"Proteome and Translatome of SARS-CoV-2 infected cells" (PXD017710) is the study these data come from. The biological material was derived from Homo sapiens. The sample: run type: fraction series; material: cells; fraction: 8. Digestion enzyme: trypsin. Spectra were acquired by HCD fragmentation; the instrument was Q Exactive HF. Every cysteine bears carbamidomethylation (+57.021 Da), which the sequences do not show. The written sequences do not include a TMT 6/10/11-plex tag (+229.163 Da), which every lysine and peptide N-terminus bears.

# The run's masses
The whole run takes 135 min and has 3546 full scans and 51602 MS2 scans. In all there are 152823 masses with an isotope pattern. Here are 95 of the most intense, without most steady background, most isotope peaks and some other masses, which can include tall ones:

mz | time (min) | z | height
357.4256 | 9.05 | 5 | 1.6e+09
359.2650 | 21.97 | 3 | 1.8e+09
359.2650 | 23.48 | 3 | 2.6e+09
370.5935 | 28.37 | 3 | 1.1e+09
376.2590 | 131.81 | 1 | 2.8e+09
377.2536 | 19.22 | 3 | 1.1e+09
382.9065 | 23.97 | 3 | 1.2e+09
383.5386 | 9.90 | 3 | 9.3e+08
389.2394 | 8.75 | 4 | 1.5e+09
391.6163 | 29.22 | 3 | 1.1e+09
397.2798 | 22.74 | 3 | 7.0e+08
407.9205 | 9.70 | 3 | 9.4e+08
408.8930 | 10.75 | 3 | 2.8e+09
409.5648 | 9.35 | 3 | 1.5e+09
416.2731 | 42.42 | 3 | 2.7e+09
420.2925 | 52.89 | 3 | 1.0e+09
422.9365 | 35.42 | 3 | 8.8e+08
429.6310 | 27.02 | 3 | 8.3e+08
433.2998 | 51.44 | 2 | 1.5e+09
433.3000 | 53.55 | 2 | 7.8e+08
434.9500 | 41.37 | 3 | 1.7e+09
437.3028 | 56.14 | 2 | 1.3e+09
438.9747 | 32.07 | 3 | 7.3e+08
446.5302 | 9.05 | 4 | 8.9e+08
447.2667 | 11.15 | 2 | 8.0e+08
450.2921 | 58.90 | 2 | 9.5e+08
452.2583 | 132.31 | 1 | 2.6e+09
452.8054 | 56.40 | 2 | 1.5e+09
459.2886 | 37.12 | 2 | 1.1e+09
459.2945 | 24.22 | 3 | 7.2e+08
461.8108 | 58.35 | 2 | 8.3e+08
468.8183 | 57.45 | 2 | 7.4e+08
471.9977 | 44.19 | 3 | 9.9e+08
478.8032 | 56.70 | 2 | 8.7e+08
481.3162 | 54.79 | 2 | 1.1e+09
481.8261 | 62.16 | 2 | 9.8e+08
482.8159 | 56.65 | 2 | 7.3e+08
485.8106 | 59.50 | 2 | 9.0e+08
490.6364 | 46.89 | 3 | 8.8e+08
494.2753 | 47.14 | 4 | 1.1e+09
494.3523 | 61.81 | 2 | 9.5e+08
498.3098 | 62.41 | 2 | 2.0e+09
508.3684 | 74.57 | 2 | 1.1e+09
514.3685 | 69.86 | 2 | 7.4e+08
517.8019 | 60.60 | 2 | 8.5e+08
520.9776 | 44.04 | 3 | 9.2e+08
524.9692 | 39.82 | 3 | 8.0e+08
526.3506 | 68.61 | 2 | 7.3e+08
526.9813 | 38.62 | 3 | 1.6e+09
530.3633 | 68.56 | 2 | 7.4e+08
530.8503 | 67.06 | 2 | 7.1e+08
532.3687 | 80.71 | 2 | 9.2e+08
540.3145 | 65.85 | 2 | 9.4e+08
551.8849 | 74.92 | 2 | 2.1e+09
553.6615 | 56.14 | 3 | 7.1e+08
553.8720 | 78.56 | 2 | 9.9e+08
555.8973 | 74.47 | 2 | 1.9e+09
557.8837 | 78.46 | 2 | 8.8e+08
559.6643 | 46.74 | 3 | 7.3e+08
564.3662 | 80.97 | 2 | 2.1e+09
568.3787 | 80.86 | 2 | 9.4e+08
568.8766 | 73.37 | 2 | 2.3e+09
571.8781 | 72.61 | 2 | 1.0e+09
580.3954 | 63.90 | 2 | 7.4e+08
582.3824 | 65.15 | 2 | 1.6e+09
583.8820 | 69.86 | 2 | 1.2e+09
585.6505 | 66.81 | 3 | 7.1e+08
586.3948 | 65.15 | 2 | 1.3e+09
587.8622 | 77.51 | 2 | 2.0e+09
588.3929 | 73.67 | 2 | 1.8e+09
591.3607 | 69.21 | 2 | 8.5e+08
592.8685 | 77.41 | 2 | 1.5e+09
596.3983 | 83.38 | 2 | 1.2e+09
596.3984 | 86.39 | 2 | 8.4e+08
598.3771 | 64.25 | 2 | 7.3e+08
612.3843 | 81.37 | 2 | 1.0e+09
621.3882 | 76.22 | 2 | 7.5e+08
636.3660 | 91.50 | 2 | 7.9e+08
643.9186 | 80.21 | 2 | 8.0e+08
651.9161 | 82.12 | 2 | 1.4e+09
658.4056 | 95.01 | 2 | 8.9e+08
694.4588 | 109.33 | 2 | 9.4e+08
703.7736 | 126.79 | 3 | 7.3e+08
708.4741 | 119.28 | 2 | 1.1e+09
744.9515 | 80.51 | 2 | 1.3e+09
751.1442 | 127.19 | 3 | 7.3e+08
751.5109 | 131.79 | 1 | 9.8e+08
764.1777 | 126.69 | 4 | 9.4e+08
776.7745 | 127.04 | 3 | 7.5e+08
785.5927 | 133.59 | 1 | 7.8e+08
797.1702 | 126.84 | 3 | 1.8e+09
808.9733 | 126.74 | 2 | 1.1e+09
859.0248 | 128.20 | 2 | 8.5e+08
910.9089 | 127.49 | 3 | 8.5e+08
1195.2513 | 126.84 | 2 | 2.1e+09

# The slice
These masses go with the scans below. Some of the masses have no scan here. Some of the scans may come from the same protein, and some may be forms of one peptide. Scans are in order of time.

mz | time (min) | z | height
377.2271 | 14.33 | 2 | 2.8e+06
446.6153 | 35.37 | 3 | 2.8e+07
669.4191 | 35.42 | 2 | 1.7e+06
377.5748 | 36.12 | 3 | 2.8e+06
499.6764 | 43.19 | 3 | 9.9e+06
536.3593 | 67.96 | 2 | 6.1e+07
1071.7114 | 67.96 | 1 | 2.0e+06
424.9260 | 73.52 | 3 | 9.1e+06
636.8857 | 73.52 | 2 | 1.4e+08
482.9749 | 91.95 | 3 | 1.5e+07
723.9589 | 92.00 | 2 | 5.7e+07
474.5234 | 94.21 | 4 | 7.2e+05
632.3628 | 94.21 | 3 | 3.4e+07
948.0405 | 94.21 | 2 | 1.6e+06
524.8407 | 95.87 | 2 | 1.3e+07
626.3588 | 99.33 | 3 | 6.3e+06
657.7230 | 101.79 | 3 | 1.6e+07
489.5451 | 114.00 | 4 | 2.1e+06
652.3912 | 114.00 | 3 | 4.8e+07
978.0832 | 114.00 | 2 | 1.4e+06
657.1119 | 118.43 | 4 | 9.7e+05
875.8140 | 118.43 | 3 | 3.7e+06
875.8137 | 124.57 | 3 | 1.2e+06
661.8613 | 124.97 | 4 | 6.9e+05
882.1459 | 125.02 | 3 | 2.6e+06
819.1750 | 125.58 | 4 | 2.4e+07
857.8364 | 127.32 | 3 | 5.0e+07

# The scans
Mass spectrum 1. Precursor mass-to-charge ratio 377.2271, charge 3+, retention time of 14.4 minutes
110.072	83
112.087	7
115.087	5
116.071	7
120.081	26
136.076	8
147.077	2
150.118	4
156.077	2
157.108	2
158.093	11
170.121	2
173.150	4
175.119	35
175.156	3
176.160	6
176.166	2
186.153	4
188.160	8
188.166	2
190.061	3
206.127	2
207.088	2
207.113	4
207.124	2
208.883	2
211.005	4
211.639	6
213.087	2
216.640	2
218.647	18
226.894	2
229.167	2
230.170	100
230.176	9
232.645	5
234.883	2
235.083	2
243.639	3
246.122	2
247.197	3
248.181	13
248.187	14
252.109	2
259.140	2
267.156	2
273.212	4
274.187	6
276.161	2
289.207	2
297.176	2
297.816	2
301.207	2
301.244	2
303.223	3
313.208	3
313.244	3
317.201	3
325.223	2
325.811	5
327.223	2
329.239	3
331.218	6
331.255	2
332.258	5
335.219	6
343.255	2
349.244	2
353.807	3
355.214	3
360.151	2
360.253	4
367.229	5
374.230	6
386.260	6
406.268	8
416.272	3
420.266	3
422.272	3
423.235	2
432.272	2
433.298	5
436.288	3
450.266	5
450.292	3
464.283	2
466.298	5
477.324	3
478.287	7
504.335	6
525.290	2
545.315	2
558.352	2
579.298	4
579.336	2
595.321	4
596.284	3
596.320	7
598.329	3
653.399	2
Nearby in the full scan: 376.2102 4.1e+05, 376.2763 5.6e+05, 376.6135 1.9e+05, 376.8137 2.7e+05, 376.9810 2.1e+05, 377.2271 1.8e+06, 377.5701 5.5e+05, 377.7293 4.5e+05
First choice: no reliable match

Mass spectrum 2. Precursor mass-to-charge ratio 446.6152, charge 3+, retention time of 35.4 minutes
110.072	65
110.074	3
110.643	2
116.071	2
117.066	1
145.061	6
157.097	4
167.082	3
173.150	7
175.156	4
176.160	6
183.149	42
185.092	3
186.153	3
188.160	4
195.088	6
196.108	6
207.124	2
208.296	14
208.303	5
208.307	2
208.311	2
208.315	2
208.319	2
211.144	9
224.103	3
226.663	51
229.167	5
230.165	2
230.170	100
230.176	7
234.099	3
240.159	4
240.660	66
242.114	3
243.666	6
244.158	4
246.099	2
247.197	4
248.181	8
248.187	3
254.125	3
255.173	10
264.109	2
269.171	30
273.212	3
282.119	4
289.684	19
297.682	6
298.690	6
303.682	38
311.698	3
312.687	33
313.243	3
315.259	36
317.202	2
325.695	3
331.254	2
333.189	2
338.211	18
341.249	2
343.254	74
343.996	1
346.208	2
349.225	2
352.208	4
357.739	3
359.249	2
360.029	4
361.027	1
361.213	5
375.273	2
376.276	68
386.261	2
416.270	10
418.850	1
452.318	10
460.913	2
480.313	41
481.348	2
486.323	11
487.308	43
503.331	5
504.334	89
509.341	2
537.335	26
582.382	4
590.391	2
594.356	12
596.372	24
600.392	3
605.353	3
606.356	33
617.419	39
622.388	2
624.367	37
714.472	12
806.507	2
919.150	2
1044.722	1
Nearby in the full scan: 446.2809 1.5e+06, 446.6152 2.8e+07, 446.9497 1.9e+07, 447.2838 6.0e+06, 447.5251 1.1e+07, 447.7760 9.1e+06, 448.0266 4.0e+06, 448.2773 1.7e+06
First choice: IHGSPLQK
Certainty: 99%
Source protein: U3 small nucleolar ribonucleoprotein protein MPP10 (MPHOSPH10, O00566)
Peak assignments:
376.276	y1
504.334	y2
617.419	y3
714.472	y4
357.739	y4++
343.254	b1
480.313	b2
240.660	b2++
537.335	b3
269.171	b3++
624.367	b4
312.687	b4++
361.213	b5++
359.249	y1-NH3
486.323	y2-H2O
487.308	y2-NH3
244.158	y2-NH3++
600.392	y3-NH3
349.225	y4-NH3++
606.356	b4-H2O
303.682	b4-H2O++
352.208	b5-H2O++
315.259	a1
452.318	a2
509.341	a3
596.372	a4
117.066	int. GS-CO
145.061	int. GS
157.097	int. SP-CO
167.082	int. SP-H2O
183.149	int. PL-CO
185.092	int. SP
195.088	int. HG
211.144	int. PL
224.103	int. GSP-H2O
242.114	int. GSP
264.109	int. HGS-H2O
282.119	int. HGS
110.072	imm H
230.170	whole tag

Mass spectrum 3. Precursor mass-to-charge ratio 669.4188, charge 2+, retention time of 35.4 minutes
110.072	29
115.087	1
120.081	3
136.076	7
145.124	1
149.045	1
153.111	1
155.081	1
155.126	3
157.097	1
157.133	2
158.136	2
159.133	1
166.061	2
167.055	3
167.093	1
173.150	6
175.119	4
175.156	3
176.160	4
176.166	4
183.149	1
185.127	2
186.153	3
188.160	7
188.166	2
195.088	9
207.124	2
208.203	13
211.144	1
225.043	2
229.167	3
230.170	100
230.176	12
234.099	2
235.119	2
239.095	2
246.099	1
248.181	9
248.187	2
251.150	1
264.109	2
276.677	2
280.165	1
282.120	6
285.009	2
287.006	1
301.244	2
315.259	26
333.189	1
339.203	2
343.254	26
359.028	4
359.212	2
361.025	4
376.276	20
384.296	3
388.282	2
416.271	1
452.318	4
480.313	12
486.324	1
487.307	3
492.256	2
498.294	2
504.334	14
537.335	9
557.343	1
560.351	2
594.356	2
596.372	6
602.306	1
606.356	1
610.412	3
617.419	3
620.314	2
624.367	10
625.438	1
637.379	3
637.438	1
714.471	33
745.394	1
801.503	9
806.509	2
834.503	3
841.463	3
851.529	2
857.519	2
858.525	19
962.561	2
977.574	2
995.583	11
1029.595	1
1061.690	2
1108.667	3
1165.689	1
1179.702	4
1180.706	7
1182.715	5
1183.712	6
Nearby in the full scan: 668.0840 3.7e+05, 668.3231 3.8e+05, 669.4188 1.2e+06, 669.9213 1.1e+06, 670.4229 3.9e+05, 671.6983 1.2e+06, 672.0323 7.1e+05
The same neutral mass as scan 2, at another charge and at about the same time. The peaks in common include that scan's b1, b2, b3, b4, y1, y2, y3 and y4.
First choice: IHGSPLQK
Certainty: 99%
Source protein: U3 small nucleolar ribonucleoprotein protein MPP10 (MPHOSPH10, O00566)
Peak assignments:
376.276	y1
504.334	y2
617.419	y3
714.471	y4
801.503	y5
858.525	y6
995.583	y7
498.294	y7++
343.254	b1
480.313	b2
537.335	b3
624.367	b4
834.503	b6
962.561	b7
486.324	y2-H2O
487.307	y2-NH3
977.574	y7-H2O
606.356	b4-H2O
315.259	a1
452.318	a2
596.372	a4
806.509	a6
167.093	int. HG-CO
183.149	int. PL-CO
195.088	int. HG
211.144	int. PL
264.109	int. HGS-H2O
282.120	int. HGS
339.203	int. PLQ
110.072	imm H
230.170	whole tag

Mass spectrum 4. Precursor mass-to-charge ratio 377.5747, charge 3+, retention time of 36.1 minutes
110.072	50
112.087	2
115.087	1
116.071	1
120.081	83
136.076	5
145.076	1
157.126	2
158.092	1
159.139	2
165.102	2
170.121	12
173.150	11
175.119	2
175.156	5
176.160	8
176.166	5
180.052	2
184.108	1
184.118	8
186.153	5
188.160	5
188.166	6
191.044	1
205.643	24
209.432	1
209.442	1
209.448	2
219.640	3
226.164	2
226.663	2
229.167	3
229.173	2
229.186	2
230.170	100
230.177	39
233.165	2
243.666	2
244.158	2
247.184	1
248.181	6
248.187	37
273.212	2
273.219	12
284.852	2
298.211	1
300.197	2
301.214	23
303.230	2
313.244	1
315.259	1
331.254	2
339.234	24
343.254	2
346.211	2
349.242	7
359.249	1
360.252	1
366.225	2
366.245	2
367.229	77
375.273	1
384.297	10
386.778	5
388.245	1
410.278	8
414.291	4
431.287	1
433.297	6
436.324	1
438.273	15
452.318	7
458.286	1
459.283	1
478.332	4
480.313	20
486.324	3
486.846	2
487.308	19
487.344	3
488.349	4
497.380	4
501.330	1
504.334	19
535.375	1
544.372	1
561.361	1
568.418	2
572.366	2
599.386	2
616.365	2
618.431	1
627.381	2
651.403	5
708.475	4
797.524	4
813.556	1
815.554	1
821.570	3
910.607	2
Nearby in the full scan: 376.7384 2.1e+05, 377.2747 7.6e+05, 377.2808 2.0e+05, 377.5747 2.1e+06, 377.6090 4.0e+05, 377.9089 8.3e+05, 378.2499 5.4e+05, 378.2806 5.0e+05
First choice: not identified

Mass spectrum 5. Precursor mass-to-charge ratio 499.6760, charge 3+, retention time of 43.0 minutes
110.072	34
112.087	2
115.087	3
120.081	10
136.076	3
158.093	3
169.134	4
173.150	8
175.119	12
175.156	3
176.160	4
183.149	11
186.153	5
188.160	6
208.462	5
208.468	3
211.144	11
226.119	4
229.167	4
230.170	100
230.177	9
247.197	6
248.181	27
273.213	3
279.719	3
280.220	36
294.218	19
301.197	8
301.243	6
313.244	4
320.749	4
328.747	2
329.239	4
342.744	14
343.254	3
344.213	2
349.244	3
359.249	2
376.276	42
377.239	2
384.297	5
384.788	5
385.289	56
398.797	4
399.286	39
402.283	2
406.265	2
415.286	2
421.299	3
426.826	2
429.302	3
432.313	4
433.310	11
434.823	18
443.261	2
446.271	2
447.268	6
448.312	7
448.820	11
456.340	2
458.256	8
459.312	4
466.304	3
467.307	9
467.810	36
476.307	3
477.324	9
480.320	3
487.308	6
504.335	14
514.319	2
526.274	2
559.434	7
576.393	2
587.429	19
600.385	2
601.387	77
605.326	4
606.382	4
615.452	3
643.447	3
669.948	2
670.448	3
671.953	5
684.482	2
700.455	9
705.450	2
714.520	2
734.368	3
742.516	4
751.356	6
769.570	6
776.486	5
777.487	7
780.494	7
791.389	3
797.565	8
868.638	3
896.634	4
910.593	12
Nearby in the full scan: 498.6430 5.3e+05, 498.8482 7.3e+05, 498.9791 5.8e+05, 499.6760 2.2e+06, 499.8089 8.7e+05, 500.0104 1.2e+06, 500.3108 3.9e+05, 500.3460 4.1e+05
First choice: KPIVPQK
Certainty: 99%
Source protein: Protein polybromo-1 (PBRM1, Q86U86)
Peak assignments:
376.276	y1
504.335	y2
601.387	y3
301.197	y3++
700.455	y4
910.593	y6
587.429	b1
294.218	b1++
684.482	b2
342.744	b2++
797.565	b3
399.286	b3++
896.634	b4
448.820	b4++
359.249	y1-NH3
487.308	y2-NH3
559.434	a1
769.570	a3
868.638	a4
230.170	whole tag

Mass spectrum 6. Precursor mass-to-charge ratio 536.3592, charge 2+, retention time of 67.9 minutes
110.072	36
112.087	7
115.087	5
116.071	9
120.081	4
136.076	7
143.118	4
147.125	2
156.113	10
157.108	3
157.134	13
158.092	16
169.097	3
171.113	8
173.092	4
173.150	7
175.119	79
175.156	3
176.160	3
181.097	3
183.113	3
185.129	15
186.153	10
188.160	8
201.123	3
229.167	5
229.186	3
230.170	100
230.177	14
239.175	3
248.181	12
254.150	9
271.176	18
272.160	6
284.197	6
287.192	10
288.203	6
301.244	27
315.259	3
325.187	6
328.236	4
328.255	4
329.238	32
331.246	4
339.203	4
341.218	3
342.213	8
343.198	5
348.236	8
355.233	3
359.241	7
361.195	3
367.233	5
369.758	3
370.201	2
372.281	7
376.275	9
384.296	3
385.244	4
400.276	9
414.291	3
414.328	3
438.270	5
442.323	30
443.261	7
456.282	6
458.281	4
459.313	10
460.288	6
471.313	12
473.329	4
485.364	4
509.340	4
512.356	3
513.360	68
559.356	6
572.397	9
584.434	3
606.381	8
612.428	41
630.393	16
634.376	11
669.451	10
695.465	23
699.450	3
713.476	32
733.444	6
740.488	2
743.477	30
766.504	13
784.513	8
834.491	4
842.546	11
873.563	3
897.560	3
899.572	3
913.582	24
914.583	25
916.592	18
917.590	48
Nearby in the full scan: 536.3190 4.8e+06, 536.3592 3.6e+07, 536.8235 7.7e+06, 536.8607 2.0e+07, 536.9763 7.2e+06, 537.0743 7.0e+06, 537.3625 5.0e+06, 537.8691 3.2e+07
First choice: VLAVTAIR
Certainty: 99%
Source protein: Trifunctional purine biosynthetic protein adenosine-3 (GART, P22102)
Peak assignments:
175.119	y1
288.203	y2
359.241	y3
460.288	y4
559.356	y5
630.393	y6
743.477	y7
329.238	b1
442.323	b2
513.360	b3
612.428	b4
713.476	b5
784.513	b6
157.108	y1-H2O
158.092	y1-NH3
271.176	y2-NH3
342.213	y3-NH3
443.261	y4-NH3
695.465	b5-H2O
766.504	b6-H2O
301.244	a1
414.328	a2
485.364	a3
584.434	a4
143.118	int. AV-CO
157.134	int. LA-CO
171.113	int. AV
173.092	int. TA
183.113	int. VT-H2O
185.129	int. LA
201.123	int. VT
254.150	int. AVT-H2O
272.160	int. AVT
284.197	int. LAV
343.198	int. AVTA
385.244	int. LAVT
112.087	imm R-NH3
230.170	whole tag

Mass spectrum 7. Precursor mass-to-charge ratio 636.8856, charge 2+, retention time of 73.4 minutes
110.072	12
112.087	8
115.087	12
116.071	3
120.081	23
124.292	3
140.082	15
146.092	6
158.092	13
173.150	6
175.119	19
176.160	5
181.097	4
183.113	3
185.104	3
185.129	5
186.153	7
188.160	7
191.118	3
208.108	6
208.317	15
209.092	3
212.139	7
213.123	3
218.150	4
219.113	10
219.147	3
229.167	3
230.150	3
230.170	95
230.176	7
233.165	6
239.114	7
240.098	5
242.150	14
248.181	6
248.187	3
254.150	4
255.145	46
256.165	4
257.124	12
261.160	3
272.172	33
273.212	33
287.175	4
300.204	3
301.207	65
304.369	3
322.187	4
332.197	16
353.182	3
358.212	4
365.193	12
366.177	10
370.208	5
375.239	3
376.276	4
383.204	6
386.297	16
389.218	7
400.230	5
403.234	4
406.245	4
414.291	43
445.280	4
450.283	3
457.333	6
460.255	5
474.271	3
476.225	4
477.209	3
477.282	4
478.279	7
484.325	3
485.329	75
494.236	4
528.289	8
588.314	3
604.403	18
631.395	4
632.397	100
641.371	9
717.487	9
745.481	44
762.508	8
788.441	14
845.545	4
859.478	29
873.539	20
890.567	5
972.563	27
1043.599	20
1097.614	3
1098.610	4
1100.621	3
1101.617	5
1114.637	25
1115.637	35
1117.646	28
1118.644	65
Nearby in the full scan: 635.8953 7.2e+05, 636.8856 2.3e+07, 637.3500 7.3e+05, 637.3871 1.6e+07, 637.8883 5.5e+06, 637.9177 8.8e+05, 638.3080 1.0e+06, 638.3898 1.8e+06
First choice: AIAFLQQPR
Certainty: 99%
Source protein: Trifunctional purine biosynthetic protein adenosine-3 (GART, P22102)
Peak assignments:
175.119	y1
272.172	y2
400.230	y3
528.289	y4
641.371	y5
788.441	y6
859.478	y7
972.563	y8
301.207	b1
414.291	b2
485.329	b3
632.397	b4
745.481	b5
873.539	b6
158.092	y1-NH3
255.145	y2-NH3
383.204	y3-NH3
273.212	a1
386.297	a2
457.333	a3
604.403	a4
717.487	a5
845.545	a6
185.129	int. IA
191.118	int. AF-CO
219.113	int. AF
233.165	int. FL-CO
242.150	int. LQ
257.124	int. QQ
261.160	int. FL
332.197	int. IAF
370.208	int. LQQ
389.218	int. FLQ
445.280	int. IAFL
460.255	int. AFLQ
112.087	imm R-NH3
120.081	imm F
230.170	whole tag

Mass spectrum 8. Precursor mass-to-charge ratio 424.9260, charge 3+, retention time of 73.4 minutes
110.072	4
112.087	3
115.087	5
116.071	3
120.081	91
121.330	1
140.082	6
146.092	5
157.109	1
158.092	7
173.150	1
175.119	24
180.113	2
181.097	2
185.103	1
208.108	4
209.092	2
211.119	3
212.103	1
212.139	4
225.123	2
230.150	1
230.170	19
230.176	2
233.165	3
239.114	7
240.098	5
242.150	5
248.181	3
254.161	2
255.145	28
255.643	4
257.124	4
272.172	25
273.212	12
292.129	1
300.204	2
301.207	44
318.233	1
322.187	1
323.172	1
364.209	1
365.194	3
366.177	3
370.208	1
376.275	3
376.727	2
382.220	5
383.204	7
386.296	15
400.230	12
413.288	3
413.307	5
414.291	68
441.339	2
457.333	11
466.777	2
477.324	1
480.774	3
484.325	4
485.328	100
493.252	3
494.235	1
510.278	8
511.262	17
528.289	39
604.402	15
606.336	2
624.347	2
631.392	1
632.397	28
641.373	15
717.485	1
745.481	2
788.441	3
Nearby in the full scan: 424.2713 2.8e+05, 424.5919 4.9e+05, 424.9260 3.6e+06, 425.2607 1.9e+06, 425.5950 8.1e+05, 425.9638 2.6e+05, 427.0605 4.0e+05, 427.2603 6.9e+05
Same neutral mass as scan 7, in a different charge state and at about the same time. Shared peaks include that scan's b4, b5, y1, y2, y3, y4, y5 and y6.
First choice: AIAFLQQPR
Certainty: 99%
Source protein: Trifunctional purine biosynthetic protein adenosine-3 (GART, P22102)
Peak assignments:
175.119	y1
272.172	y2
400.230	y3
528.289	y4
641.373	y5
788.441	y6
301.207	b1
414.291	b2
485.328	b3
632.397	b4
745.481	b5
157.109	y1-H2O
158.092	y1-NH3
254.161	y2-H2O
255.145	y2-NH3
382.220	y3-H2O
383.204	y3-NH3
510.278	y4-H2O
511.262	y4-NH3
624.347	y5-NH3
273.212	a1
386.296	a2
457.333	a3
604.402	a4
717.485	a5
242.150	int. LQ
257.124	int. QQ
370.208	int. LQQ
112.087	imm R-NH3
120.081	imm F
230.170	whole tag

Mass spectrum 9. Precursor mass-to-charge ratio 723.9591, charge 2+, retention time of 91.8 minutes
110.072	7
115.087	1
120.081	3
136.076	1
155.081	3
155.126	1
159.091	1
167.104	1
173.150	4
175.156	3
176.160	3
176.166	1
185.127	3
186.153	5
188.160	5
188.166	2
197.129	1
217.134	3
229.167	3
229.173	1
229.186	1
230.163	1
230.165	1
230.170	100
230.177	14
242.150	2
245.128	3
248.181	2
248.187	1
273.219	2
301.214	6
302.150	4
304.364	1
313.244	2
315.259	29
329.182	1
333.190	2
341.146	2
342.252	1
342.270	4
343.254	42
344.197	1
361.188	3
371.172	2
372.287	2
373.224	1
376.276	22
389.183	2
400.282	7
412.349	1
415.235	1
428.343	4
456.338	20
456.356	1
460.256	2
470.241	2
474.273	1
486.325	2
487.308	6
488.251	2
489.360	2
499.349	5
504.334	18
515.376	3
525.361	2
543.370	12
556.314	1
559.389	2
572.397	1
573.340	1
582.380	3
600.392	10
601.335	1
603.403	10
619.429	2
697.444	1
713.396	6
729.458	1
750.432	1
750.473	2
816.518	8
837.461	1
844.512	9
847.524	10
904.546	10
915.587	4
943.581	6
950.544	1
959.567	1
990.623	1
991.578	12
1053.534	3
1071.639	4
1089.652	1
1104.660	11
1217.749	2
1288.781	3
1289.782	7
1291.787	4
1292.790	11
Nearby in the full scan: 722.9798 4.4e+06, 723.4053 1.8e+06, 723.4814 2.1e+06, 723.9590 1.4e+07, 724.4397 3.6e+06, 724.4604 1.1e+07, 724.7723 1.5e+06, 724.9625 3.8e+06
First choice: ILSGPFVQK
Certainty: 99%
Source protein: Trifunctional purine biosynthetic protein adenosine-3 (GART, P22102)
Peak assignments:
376.276	y1
504.334	y2
603.403	y3
750.473	y4
847.524	y5
904.546	y6
991.578	y7
1104.660	y8
343.254	b1
456.338	b2
543.370	b3
600.392	b4
697.444	b5
844.512	b6
943.581	b7
1071.639	b8
486.325	y2-H2O
487.308	y2-NH3
525.361	b3-H2O
582.380	b4-H2O
315.259	a1
428.343	a2
515.376	a3
572.397	a4
816.518	a6
915.587	a7
155.081	int. GP
217.134	int. PF-CO
245.128	int. PF
302.150	int. GPF
344.197	int. PFV
389.183	int. SGPF
120.081	imm F
230.170	whole tag

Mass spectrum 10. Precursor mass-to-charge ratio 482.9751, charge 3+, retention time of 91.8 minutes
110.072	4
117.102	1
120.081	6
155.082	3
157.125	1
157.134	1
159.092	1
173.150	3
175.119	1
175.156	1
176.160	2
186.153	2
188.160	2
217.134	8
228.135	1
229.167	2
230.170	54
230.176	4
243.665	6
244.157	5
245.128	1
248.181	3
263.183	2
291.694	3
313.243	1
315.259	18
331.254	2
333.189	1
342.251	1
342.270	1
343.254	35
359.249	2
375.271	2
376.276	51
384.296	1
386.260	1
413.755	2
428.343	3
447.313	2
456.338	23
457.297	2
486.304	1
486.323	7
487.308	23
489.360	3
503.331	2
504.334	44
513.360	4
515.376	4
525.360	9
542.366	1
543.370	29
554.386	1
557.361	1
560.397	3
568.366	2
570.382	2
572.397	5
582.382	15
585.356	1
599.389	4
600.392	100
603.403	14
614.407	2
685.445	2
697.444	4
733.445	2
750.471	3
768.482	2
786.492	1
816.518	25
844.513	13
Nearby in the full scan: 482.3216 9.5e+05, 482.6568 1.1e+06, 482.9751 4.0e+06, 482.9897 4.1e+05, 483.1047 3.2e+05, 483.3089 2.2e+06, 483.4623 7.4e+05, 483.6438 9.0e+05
The same neutral mass as scan 9, at another charge and at about the same time. Recurring here: that scan's b3, b4, b5, b6, y1, y2, y3 and y4.
First choice: ILSGPFVQK
Certainty: 99%
Source protein: Trifunctional purine biosynthetic protein adenosine-3 (GART, P22102)
Peak assignments:
376.276	y1
504.334	y2
603.403	y3
750.471	y4
343.254	b1
456.338	b2
543.370	b3
600.392	b4
697.444	b5
844.513	b6
359.249	y1-NH3
486.323	y2-H2O
487.308	y2-NH3
244.157	y2-NH3++
733.445	y4-NH3
525.360	b3-H2O
582.382	b4-H2O
315.259	a1
428.343	a2
515.376	a3
572.397	a4
816.518	a6
155.082	int. GP
217.134	int. PF-CO
228.135	int. VQ
245.128	int. PF
120.081	imm F
230.170	whole tag
Probable second peptide in the scan: LIGTATVALK [z=3] - y2 489.360, b3 513.360, y3 560.397, b4 614.407, b5 685.445, b6 786.492

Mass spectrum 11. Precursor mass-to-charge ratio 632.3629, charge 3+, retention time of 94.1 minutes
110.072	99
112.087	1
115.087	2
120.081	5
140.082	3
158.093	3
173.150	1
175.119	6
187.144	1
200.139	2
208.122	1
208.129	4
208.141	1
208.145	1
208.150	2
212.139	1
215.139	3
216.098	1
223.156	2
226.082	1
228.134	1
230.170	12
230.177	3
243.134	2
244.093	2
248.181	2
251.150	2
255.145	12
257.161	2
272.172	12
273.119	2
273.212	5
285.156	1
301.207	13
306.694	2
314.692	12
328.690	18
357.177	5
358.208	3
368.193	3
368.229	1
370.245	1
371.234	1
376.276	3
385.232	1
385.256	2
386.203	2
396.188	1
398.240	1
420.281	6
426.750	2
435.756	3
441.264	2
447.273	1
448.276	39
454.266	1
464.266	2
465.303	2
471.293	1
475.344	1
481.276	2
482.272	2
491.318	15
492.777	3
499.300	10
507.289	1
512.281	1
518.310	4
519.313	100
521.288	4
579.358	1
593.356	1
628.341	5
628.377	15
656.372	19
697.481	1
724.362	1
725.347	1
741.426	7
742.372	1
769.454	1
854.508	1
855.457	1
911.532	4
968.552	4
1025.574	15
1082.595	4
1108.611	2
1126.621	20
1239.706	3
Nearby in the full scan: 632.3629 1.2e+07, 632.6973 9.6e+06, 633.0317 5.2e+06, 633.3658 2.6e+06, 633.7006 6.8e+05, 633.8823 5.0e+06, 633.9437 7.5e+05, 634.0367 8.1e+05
First choice: AFAHITGGGLLENIPR
Certainty: 99%
Source protein: Trifunctional purine biosynthetic protein adenosine-3 (GART, P22102)
Peak assignments:
175.119	y1
272.172	y2
385.256	y3
499.300	y4
628.341	y5
741.426	y6
854.508	y7
911.532	y8
968.552	y9
1025.574	y10
1126.621	y11
1239.706	y12
301.207	b1
448.276	b2
519.313	b3
656.372	b4
328.690	b4++
769.454	b5
385.232	b5++
435.756	b6++
464.266	b7++
492.777	b8++
521.288	b9++
158.093	y1-NH3
255.145	y2-NH3
368.229	y3-NH3
482.272	y4-NH3
1108.611	y11-H2O
426.750	b6-H2O++
512.281	b9-H2O++
273.212	a1
420.281	a2
491.318	a3
628.377	a4
187.144	int. IT-CO
200.139	int. NI-CO
215.139	int. IT
216.098	int. TGG
223.156	int. HI-CO
226.082	int. EN-H2O
228.134	int. NI
243.134	int. LE
244.093	int. EN
251.150	int. HI
273.119	int. TGGG
285.156	int. GGGL
357.177	int. LEN
110.072	imm H
112.087	imm R-NH3
120.081	imm F
230.170	whole tag

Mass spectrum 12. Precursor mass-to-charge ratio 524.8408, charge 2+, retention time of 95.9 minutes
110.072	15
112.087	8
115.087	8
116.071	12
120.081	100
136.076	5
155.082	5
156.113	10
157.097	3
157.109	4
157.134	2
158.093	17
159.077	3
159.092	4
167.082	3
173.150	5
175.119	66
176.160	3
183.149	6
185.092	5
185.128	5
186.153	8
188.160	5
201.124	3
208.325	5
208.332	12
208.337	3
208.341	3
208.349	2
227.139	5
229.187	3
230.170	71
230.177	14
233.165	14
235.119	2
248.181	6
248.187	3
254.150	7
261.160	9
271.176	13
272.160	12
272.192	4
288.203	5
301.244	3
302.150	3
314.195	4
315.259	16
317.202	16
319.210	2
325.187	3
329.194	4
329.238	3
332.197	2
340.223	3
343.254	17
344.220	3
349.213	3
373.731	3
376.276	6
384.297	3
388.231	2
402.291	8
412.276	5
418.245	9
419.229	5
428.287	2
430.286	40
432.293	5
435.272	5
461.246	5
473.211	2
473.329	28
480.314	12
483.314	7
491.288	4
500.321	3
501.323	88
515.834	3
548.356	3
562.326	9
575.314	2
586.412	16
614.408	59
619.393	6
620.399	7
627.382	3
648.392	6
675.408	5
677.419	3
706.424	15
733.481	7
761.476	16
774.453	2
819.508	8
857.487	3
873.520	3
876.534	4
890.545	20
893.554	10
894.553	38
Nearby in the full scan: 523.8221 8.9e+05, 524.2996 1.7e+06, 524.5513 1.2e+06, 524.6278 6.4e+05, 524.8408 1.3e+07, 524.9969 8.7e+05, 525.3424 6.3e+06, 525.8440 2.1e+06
First choice: LSAIFLR
Certainty: 99%
Source protein: Protein polybromo-1 (PBRM1, Q86U86)
Peak assignments:
175.119	y1
288.203	y2
435.272	y3
548.356	y4
619.393	y5
706.424	y6
343.254	b1
430.286	b2
501.323	b3
614.408	b4
761.476	b5
157.109	y1-H2O
158.093	y1-NH3
271.176	y2-NH3
418.245	y3-NH3
412.276	b2-H2O
483.314	b3-H2O
315.259	a1
402.291	a2
473.329	a3
586.412	a4
733.481	a5
515.834	parent-H2O++
157.134	int. AI-CO
159.077	int. SA
185.128	int. AI
233.165	int. IF-CO
254.150	int. SAI-H2O
261.160	int. IF
272.160	int. SAI
332.197	int. AIF
419.229	int. SAIF
112.087	imm R-NH3
120.081	imm F
230.170	whole tag

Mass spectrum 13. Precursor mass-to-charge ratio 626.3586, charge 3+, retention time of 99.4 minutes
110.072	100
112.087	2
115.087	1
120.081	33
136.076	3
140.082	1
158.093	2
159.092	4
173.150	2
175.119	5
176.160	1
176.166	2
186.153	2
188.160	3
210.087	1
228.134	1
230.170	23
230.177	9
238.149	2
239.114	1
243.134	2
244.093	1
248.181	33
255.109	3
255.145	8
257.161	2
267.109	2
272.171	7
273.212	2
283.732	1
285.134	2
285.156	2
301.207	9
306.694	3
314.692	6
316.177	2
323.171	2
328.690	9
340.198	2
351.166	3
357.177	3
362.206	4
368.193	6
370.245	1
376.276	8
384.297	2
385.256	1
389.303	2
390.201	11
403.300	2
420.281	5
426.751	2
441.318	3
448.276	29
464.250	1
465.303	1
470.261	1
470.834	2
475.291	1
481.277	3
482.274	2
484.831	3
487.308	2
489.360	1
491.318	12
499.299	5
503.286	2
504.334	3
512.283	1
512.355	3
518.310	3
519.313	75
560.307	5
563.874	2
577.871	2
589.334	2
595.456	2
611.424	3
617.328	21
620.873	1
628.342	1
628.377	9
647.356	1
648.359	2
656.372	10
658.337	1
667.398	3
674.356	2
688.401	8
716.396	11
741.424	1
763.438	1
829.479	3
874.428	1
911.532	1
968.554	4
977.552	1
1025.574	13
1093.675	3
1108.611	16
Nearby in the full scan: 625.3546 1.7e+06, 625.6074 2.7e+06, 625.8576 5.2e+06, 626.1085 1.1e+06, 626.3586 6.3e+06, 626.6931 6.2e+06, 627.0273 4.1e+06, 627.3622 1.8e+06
Against scan 11, this peptide measures about 18.01 Da lighter. The peaks in common include scan 11's y2, y3, y4, y5, y6, y8, y9 and y10. Moved by the same mass, divided by the ion's charge: that scan's b6++ to 426.751, b9++ to 512.283, y11 to 1108.611.
First choice: AFAHIT[Dehydrated]GGGLLENIPR
Certainty: 90%
Source protein: Trifunctional purine biosynthetic protein adenosine-3 (GART, P22102)
Peak assignments:
175.119	y1
272.171	y2
385.256	y3
499.299	y4
628.342	y5
741.424	y6
911.532	y8
968.554	y9
1025.574	y10
1108.611	y11
301.207	b1
448.276	b2
519.313	b3
656.372	b4
328.690	b4++
426.751	b6++
512.283	b9++
158.093	y1-NH3
255.145	y2-NH3
482.274	y4-NH3
273.212	a1
420.281	a2
491.318	a3
628.377	a4
228.134	int. NI
243.134	int. LE
244.093	int. EN
255.109	int. T[Dehydrated]GGG
285.156	int. GGGL
357.177	int. LEN
470.261	int. LLEN
110.072	imm H
112.087	imm R-NH3
120.081	imm F
230.170	whole tag

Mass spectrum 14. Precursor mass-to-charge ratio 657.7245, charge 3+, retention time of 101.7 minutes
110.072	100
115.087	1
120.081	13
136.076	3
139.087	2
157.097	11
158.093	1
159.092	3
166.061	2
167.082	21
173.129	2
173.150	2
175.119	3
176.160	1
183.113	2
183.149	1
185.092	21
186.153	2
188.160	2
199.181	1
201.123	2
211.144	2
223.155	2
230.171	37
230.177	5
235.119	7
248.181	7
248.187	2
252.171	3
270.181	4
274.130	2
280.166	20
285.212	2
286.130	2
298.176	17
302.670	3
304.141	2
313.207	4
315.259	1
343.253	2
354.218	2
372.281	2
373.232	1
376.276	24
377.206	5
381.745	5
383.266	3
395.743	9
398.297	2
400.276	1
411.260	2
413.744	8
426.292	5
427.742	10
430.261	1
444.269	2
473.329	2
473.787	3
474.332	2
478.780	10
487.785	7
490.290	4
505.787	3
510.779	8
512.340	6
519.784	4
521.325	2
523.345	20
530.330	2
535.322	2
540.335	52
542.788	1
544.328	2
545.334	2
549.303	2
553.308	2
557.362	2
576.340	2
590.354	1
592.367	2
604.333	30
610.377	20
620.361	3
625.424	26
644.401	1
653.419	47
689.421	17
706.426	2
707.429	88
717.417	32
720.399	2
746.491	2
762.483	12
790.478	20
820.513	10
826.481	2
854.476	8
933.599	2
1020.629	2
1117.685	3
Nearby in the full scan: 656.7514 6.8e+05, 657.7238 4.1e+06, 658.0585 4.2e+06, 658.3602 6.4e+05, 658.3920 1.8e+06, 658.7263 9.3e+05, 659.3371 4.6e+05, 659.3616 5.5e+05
First choice: M[Oxidation]LNIHPSLLPSFK
Certainty: 99%
Source protein: Trifunctional purine biosynthetic protein adenosine-3 (GART, P22102)
Peak assignments:
376.276	y1
523.345	y2
610.377	y3
707.429	y4
354.218	y4++
820.513	y5
933.599	y6
1020.629	y7
1117.685	y8
377.206	b1
490.290	b2
604.333	b3
717.417	b4
854.476	b5
427.742	b5++
519.784	b7++
592.367	y3-H2O
689.421	y4-H2O
426.292	b2-CH4SO
540.335	b3-CH4SO
653.419	b4-CH4SO
790.478	b5-CH4SO
510.779	b7-H2O++
576.340	a3
826.481	a5
157.097	int. PS-CO
167.082	int. PS-H2O
173.129	int. SL-CO
183.113	int. SL-H2O
183.149	int. LP-CO
185.092	int. PS
201.123	int. SL
211.144	int. LP
235.119	int. HP
280.166	int. PSL-H2O
298.176	int. PSL
411.260	int. PSLL
110.072	imm H
120.081	imm F
230.171	whole tag

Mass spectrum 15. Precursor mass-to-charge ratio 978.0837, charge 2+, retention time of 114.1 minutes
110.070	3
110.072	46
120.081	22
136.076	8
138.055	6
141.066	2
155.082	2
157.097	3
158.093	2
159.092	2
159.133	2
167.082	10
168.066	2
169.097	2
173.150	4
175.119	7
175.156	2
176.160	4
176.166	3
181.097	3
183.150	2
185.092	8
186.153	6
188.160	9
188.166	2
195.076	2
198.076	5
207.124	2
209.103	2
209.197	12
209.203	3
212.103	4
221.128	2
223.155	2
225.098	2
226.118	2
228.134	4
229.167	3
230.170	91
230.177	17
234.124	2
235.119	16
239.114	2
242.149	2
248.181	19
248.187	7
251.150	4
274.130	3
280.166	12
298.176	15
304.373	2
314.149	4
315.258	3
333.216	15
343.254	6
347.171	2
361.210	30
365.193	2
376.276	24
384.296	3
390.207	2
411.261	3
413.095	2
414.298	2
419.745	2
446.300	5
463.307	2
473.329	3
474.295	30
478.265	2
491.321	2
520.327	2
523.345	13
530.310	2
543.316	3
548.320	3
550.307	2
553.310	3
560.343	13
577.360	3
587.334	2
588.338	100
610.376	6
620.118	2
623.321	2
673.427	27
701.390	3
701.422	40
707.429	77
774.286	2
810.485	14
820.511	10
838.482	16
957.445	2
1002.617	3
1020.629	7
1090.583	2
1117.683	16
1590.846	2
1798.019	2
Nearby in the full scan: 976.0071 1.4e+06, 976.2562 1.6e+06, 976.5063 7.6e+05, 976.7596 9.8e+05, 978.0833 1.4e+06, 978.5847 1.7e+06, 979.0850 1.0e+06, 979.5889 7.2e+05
Against scan 14, this peptide measures about 16.00 Da lighter. The peaks in common include that scan's y1, y2, y3, y4, y5, y7 and y8. Moved by the same mass: scan 14's b1 to 361.210, b2 to 474.295, b3 to 588.338, b4 to 701.422, b5 to 838.482.
First choice: MLNIHPSLLPSFK
Certainty: 99%
Source protein: Trifunctional purine biosynthetic protein adenosine-3 (GART, P22102)
Peak assignments:
376.276	y1
523.345	y2
610.376	y3
707.429	y4
820.511	y5
1020.629	y7
1117.683	y8
361.210	b1
474.295	b2
588.338	b3
701.422	b4
838.482	b5
1002.617	y7-H2O
333.216	a1
446.300	a2
560.343	a3
673.427	a4
810.485	a5
157.097	int. PS-CO
167.082	int. PS-H2O
185.092	int. PS
207.124	int. HP-CO
223.155	int. IH-CO
228.134	int. LN
235.119	int. HP
251.150	int. IH
280.166	int. PSL-H2O
298.176	int. PSL
365.193	int. NIH
411.261	int. PSLL
110.072	imm H
120.081	imm F
230.170	whole tag

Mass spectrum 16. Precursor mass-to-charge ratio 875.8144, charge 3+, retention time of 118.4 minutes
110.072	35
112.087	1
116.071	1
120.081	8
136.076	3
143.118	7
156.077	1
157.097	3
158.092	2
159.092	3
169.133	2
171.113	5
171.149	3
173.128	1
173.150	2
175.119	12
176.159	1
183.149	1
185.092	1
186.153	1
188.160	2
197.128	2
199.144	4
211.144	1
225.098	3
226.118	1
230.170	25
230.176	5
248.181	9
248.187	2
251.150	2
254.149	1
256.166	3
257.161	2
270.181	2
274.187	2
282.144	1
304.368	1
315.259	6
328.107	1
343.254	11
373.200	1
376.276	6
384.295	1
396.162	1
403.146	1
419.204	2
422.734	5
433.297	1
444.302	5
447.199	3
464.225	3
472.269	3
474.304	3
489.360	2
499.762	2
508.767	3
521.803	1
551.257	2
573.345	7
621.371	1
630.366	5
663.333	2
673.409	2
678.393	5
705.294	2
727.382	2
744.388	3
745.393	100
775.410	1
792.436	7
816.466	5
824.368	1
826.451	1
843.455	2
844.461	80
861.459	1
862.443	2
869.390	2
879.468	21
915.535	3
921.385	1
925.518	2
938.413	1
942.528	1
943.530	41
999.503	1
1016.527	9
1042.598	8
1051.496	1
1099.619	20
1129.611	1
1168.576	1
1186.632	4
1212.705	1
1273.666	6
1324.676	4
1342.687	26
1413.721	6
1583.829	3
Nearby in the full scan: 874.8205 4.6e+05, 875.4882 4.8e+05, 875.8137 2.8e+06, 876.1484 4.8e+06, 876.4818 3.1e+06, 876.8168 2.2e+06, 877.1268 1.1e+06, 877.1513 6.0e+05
First choice: ITEGDVVVGIAS[Dehydrated]SGLHSNGFSLVR
Certainty: 85%
Source protein: Trifunctional purine biosynthetic protein adenosine-3 (GART, P22102)
Peak assignments:
175.119	y1
274.187	y2
474.304	y4
621.371	y5
678.393	y6
792.436	y7
879.468	y8
1016.527	y9
508.767	y9++
1129.611	y10
1186.632	y11
1273.666	y12
1342.687	y13
1413.721	y14
1583.829	y16
343.254	b1
444.302	b2
573.345	b3
630.366	b4
745.393	b5
844.461	b6
943.530	b7
1042.598	b8
1099.619	b9
1212.705	b10
158.092	y1-NH3
257.161	y2-NH3
775.410	y7-NH3
861.459	y8-H2O
862.443	y8-NH3
999.503	y9-NH3
499.762	y9-H2O++
1324.676	y13-H2O
663.333	y13-NH3++
727.382	b5-H2O
826.451	b6-H2O
925.518	b7-H2O
315.259	a1
816.466	a6
915.535	a7
143.118	int. GI-CO
157.097	int. VG
171.113	int. GI
171.149	int. VV-CO
199.144	int. VV
225.098	int. HS
251.150	int. LH
254.149	int. IAS[Dehydrated]
256.166	int. VVG
270.181	int. VGI
396.162	int. HSNG
403.146	int. TEGD
110.072	imm H
112.087	imm R-NH3
120.081	imm F
230.170	whole tag

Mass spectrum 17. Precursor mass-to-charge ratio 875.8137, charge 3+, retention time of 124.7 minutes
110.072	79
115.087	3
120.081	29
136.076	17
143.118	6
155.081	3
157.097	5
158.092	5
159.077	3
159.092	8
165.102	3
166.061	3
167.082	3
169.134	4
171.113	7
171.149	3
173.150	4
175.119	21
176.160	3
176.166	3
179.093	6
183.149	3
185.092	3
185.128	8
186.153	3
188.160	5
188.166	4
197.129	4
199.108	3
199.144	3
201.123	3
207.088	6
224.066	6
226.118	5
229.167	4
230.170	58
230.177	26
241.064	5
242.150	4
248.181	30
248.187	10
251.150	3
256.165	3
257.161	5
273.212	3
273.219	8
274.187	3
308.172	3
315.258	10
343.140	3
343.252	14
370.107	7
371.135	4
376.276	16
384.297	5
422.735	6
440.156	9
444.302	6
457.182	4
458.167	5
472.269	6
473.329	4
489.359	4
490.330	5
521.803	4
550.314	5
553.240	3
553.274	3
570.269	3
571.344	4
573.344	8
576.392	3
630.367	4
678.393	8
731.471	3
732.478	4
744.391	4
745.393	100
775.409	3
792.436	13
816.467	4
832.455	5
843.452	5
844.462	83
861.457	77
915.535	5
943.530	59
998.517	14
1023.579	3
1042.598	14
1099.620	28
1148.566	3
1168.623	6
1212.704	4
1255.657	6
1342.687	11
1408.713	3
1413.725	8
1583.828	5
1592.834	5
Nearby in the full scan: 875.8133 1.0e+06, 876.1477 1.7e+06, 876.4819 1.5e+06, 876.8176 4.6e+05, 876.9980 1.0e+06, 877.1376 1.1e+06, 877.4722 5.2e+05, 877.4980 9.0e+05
Same precursor as scan 16, but 6 min later. A modification may sit on another residue here, which would move the fragments between the two sites. Shared peaks include scan 16's b10, y1, y2, y6, y7, y13, y14 and y16.
First choice: ITEGDVVVGIASSGLHS[Dehydrated]NGFSLVR
Certainty: 90%
Source protein: Trifunctional purine biosynthetic protein adenosine-3 (GART, P22102)
Peak assignments:
175.119	y1
274.187	y2
678.393	y6
792.436	y7
861.457	y8
998.517	y9
1168.623	y11
1255.657	y12
1342.687	y13
1413.725	y14
1583.828	y16
343.252	b1
444.302	b2
573.344	b3
630.367	b4
745.393	b5
844.462	b6
943.530	b7
1042.598	b8
1099.620	b9
1212.704	b10
158.092	y1-NH3
257.161	y2-NH3
775.409	y7-NH3
843.452	y8-H2O
315.258	a1
816.467	a6
915.535	a7
143.118	int. GI-CO
157.097	int. VG
159.077	int. AS
171.113	int. GI
171.149	int. VV-CO
179.093	int. HS[Dehydrated]-CO
185.128	int. IA
199.144	int. VV
201.123	int. SL
207.088	int. HS[Dehydrated]
242.150	int. GIA
251.150	int. LH
256.165	int. VVG
308.172	int. GLH
110.072	imm H
120.081	imm F
230.170	whole tag

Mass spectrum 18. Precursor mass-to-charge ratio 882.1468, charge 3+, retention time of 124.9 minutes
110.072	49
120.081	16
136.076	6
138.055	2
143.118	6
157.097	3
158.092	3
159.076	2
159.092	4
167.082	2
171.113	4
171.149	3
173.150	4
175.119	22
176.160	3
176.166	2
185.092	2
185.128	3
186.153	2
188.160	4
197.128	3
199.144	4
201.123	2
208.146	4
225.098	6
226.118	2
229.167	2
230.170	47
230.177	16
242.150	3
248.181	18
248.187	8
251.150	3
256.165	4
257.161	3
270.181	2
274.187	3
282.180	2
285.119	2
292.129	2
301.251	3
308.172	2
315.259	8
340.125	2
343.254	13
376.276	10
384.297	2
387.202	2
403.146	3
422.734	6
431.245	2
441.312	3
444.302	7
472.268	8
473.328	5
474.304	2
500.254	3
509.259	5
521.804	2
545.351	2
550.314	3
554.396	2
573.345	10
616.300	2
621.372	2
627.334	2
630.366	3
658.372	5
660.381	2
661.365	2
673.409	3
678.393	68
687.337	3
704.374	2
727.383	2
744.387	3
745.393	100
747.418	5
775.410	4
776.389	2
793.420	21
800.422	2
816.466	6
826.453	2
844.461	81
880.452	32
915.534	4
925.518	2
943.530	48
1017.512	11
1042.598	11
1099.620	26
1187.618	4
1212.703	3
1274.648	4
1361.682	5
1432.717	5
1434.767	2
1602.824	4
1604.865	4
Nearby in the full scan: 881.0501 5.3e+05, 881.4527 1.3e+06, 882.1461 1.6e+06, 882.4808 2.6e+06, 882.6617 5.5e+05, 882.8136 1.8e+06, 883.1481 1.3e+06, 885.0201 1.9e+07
Relative to scan 16, the neutral mass is about 19.00 Da heavier. The peaks in common include scan 16's b8, b9, b10, y1, y2, y4, y5 and y6. Shifted by that mass: that scan's y13 to 1361.682, y14 to 1432.717, y16 to 1602.824.
First choice: ITEGDVVVGIASSGLHSN[Deamidated]GFSLVR
Certainty: 99%
Source protein: Trifunctional purine biosynthetic protein adenosine-3 (GART, P22102)
Peak assignments:
175.119	y1
274.187	y2
474.304	y4
621.372	y5
678.393	y6
793.420	y7
880.452	y8
1017.512	y9
509.259	y9++
1187.618	y11
1274.648	y12
1361.682	y13
1432.717	y14
1602.824	y16
343.254	b1
444.302	b2
573.345	b3
630.366	b4
745.393	b5
844.461	b6
943.530	b7
1042.598	b8
1099.620	b9
1212.703	b10
158.092	y1-NH3
257.161	y2-NH3
660.381	y6-H2O
661.365	y6-NH3
775.410	y7-H2O
776.389	y7-NH3
500.254	y9-H2O++
727.383	b5-H2O
826.453	b6-H2O
925.518	b7-H2O
315.259	a1
545.351	a3
816.466	a6
915.534	a7
143.118	int. GI-CO
157.097	int. VG
159.076	int. AS
171.113	int. GI
171.149	int. VV-CO
185.128	int. IA
199.144	int. VV
201.123	int. SL
225.098	int. HS
242.150	int. GIA
251.150	int. LH
256.165	int. VVG
270.181	int. VGI
292.129	int. GFS
308.172	int. GLH
340.125	int. HSN[Deamidated]
403.146	int. TEGD
110.072	imm H
120.081	imm F
230.170	whole tag

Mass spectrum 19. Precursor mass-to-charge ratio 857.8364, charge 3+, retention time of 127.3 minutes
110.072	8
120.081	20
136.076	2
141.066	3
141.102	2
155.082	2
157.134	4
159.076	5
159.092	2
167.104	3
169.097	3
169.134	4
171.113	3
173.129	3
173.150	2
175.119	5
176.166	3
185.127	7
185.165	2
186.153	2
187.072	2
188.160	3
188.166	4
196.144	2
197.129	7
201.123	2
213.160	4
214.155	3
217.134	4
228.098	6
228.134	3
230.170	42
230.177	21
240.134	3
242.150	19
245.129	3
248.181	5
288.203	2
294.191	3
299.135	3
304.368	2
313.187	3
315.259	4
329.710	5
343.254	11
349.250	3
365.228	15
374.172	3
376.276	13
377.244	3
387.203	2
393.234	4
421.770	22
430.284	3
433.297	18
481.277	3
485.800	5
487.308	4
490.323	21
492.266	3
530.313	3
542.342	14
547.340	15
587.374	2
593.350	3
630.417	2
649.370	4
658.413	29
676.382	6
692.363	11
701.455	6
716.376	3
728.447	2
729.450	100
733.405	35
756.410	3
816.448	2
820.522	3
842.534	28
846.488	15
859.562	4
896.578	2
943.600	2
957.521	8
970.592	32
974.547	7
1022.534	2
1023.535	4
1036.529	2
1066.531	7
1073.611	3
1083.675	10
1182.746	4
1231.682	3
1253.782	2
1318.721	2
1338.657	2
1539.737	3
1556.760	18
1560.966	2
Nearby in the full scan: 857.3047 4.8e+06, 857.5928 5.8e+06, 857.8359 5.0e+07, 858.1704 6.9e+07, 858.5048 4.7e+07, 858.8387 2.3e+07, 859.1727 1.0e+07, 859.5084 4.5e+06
First choice: IFPAALQLVASGTVQLGENGK
Certainty: 99%
Source protein: Trifunctional purine biosynthetic protein adenosine-3 (GART, P22102)
Peak assignments:
376.276	y1
433.297	y2
547.340	y3
676.382	y4
733.405	y5
846.488	y6
974.547	y7
1073.611	y8
1231.682	y10
1318.721	y11
343.254	b1
490.323	b2
587.374	b3
658.413	b4
729.450	b5
842.534	b6
970.592	b7
1083.675	b8
1182.746	b9
1253.782	b10
530.313	y3-NH3
716.376	y5-NH3
957.521	y7-NH3
315.259	a1
630.417	a4
701.455	a5
141.066	int. AS-H2O
141.102	int. PA-CO
157.134	int. AL-CO
159.076	int. AS
169.097	int. PA
171.113	int. VA
173.129	int. TV-CO
185.127	int. AL
185.165	int. LV-CO
187.072	int. GE
201.123	int. TV
213.160	int. LV
214.155	int. LQ-CO
217.134	int. FP-CO
228.134	int. VQ
240.134	int. PAA
242.150	int. LQ
245.129	int. FP
313.187	int. ALQ
387.203	int. FPAA
481.277	int. PAALQ
120.081	imm F
230.170	whole tag

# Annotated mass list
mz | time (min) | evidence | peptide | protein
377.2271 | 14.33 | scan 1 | unlabelled | -
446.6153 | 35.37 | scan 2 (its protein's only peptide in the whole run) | IHGSPLQK | MPHOSPH10 (rests on one peptide)
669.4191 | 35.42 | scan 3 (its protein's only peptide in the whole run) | IHGSPLQK | MPHOSPH10 (rests on one peptide)
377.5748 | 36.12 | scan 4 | unlabelled | -
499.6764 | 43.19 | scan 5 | KPIVPQK | PBRM1
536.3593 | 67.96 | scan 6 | VLAVTAIR | GART
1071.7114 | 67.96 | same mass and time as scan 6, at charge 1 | VLAVTAIR | GART
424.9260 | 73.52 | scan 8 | AIAFLQQPR | GART
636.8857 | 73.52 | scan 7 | AIAFLQQPR | GART
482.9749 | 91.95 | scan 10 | ILSGPFVQK | GART
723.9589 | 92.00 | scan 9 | ILSGPFVQK | GART
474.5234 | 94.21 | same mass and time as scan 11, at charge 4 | AFAHITGGGLLENIPR | GART
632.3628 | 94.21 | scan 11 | AFAHITGGGLLENIPR | GART
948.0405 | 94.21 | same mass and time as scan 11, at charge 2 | AFAHITGGGLLENIPR | GART
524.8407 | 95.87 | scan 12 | LSAIFLR | PBRM1
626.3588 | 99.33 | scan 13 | AFAHIT[Dehydrated]GGGLLENIPR | GART
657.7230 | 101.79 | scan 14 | M[Oxidation]LNIHPSLLPSFK | GART
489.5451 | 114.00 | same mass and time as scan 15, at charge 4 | MLNIHPSLLPSFK | GART
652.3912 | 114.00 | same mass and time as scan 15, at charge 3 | MLNIHPSLLPSFK | GART
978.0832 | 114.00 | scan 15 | MLNIHPSLLPSFK | GART
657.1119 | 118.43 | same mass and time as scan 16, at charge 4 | ITEGDVVVGIAS[Dehydrated]SGLHSNGFSLVR | GART
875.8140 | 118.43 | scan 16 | ITEGDVVVGIAS[Dehydrated]SGLHSNGFSLVR | GART
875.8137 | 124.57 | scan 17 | ITEGDVVVGIASSGLHS[Dehydrated]NGFSLVR | GART
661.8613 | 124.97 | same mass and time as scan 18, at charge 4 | ITEGDVVVGIASSGLHSN[Deamidated]GFSLVR | GART
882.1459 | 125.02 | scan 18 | ITEGDVVVGIASSGLHSN[Deamidated]GFSLVR | GART
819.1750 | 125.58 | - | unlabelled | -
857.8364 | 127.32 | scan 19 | IFPAALQLVASGTVQLGENGK | GART

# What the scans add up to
- Scans 5 and 12: 2 peptides of Protein polybromo-1 (PBRM1, Q86U86). These scans cover residues 680-686 and 1293-1299 of its 1689 residues.
- Scans 6, 7, 8, 9, 10, 11, 13, 14, 15, 16, 17, 18 and 19: 7 peptides of Trifunctional purine biosynthetic protein adenosine-3 (GART, P22102). These scans cover residues 386-393, 425-433, 605-628, 677-692, 898-906, 911-923 and 983-1003 of its 1010 residues.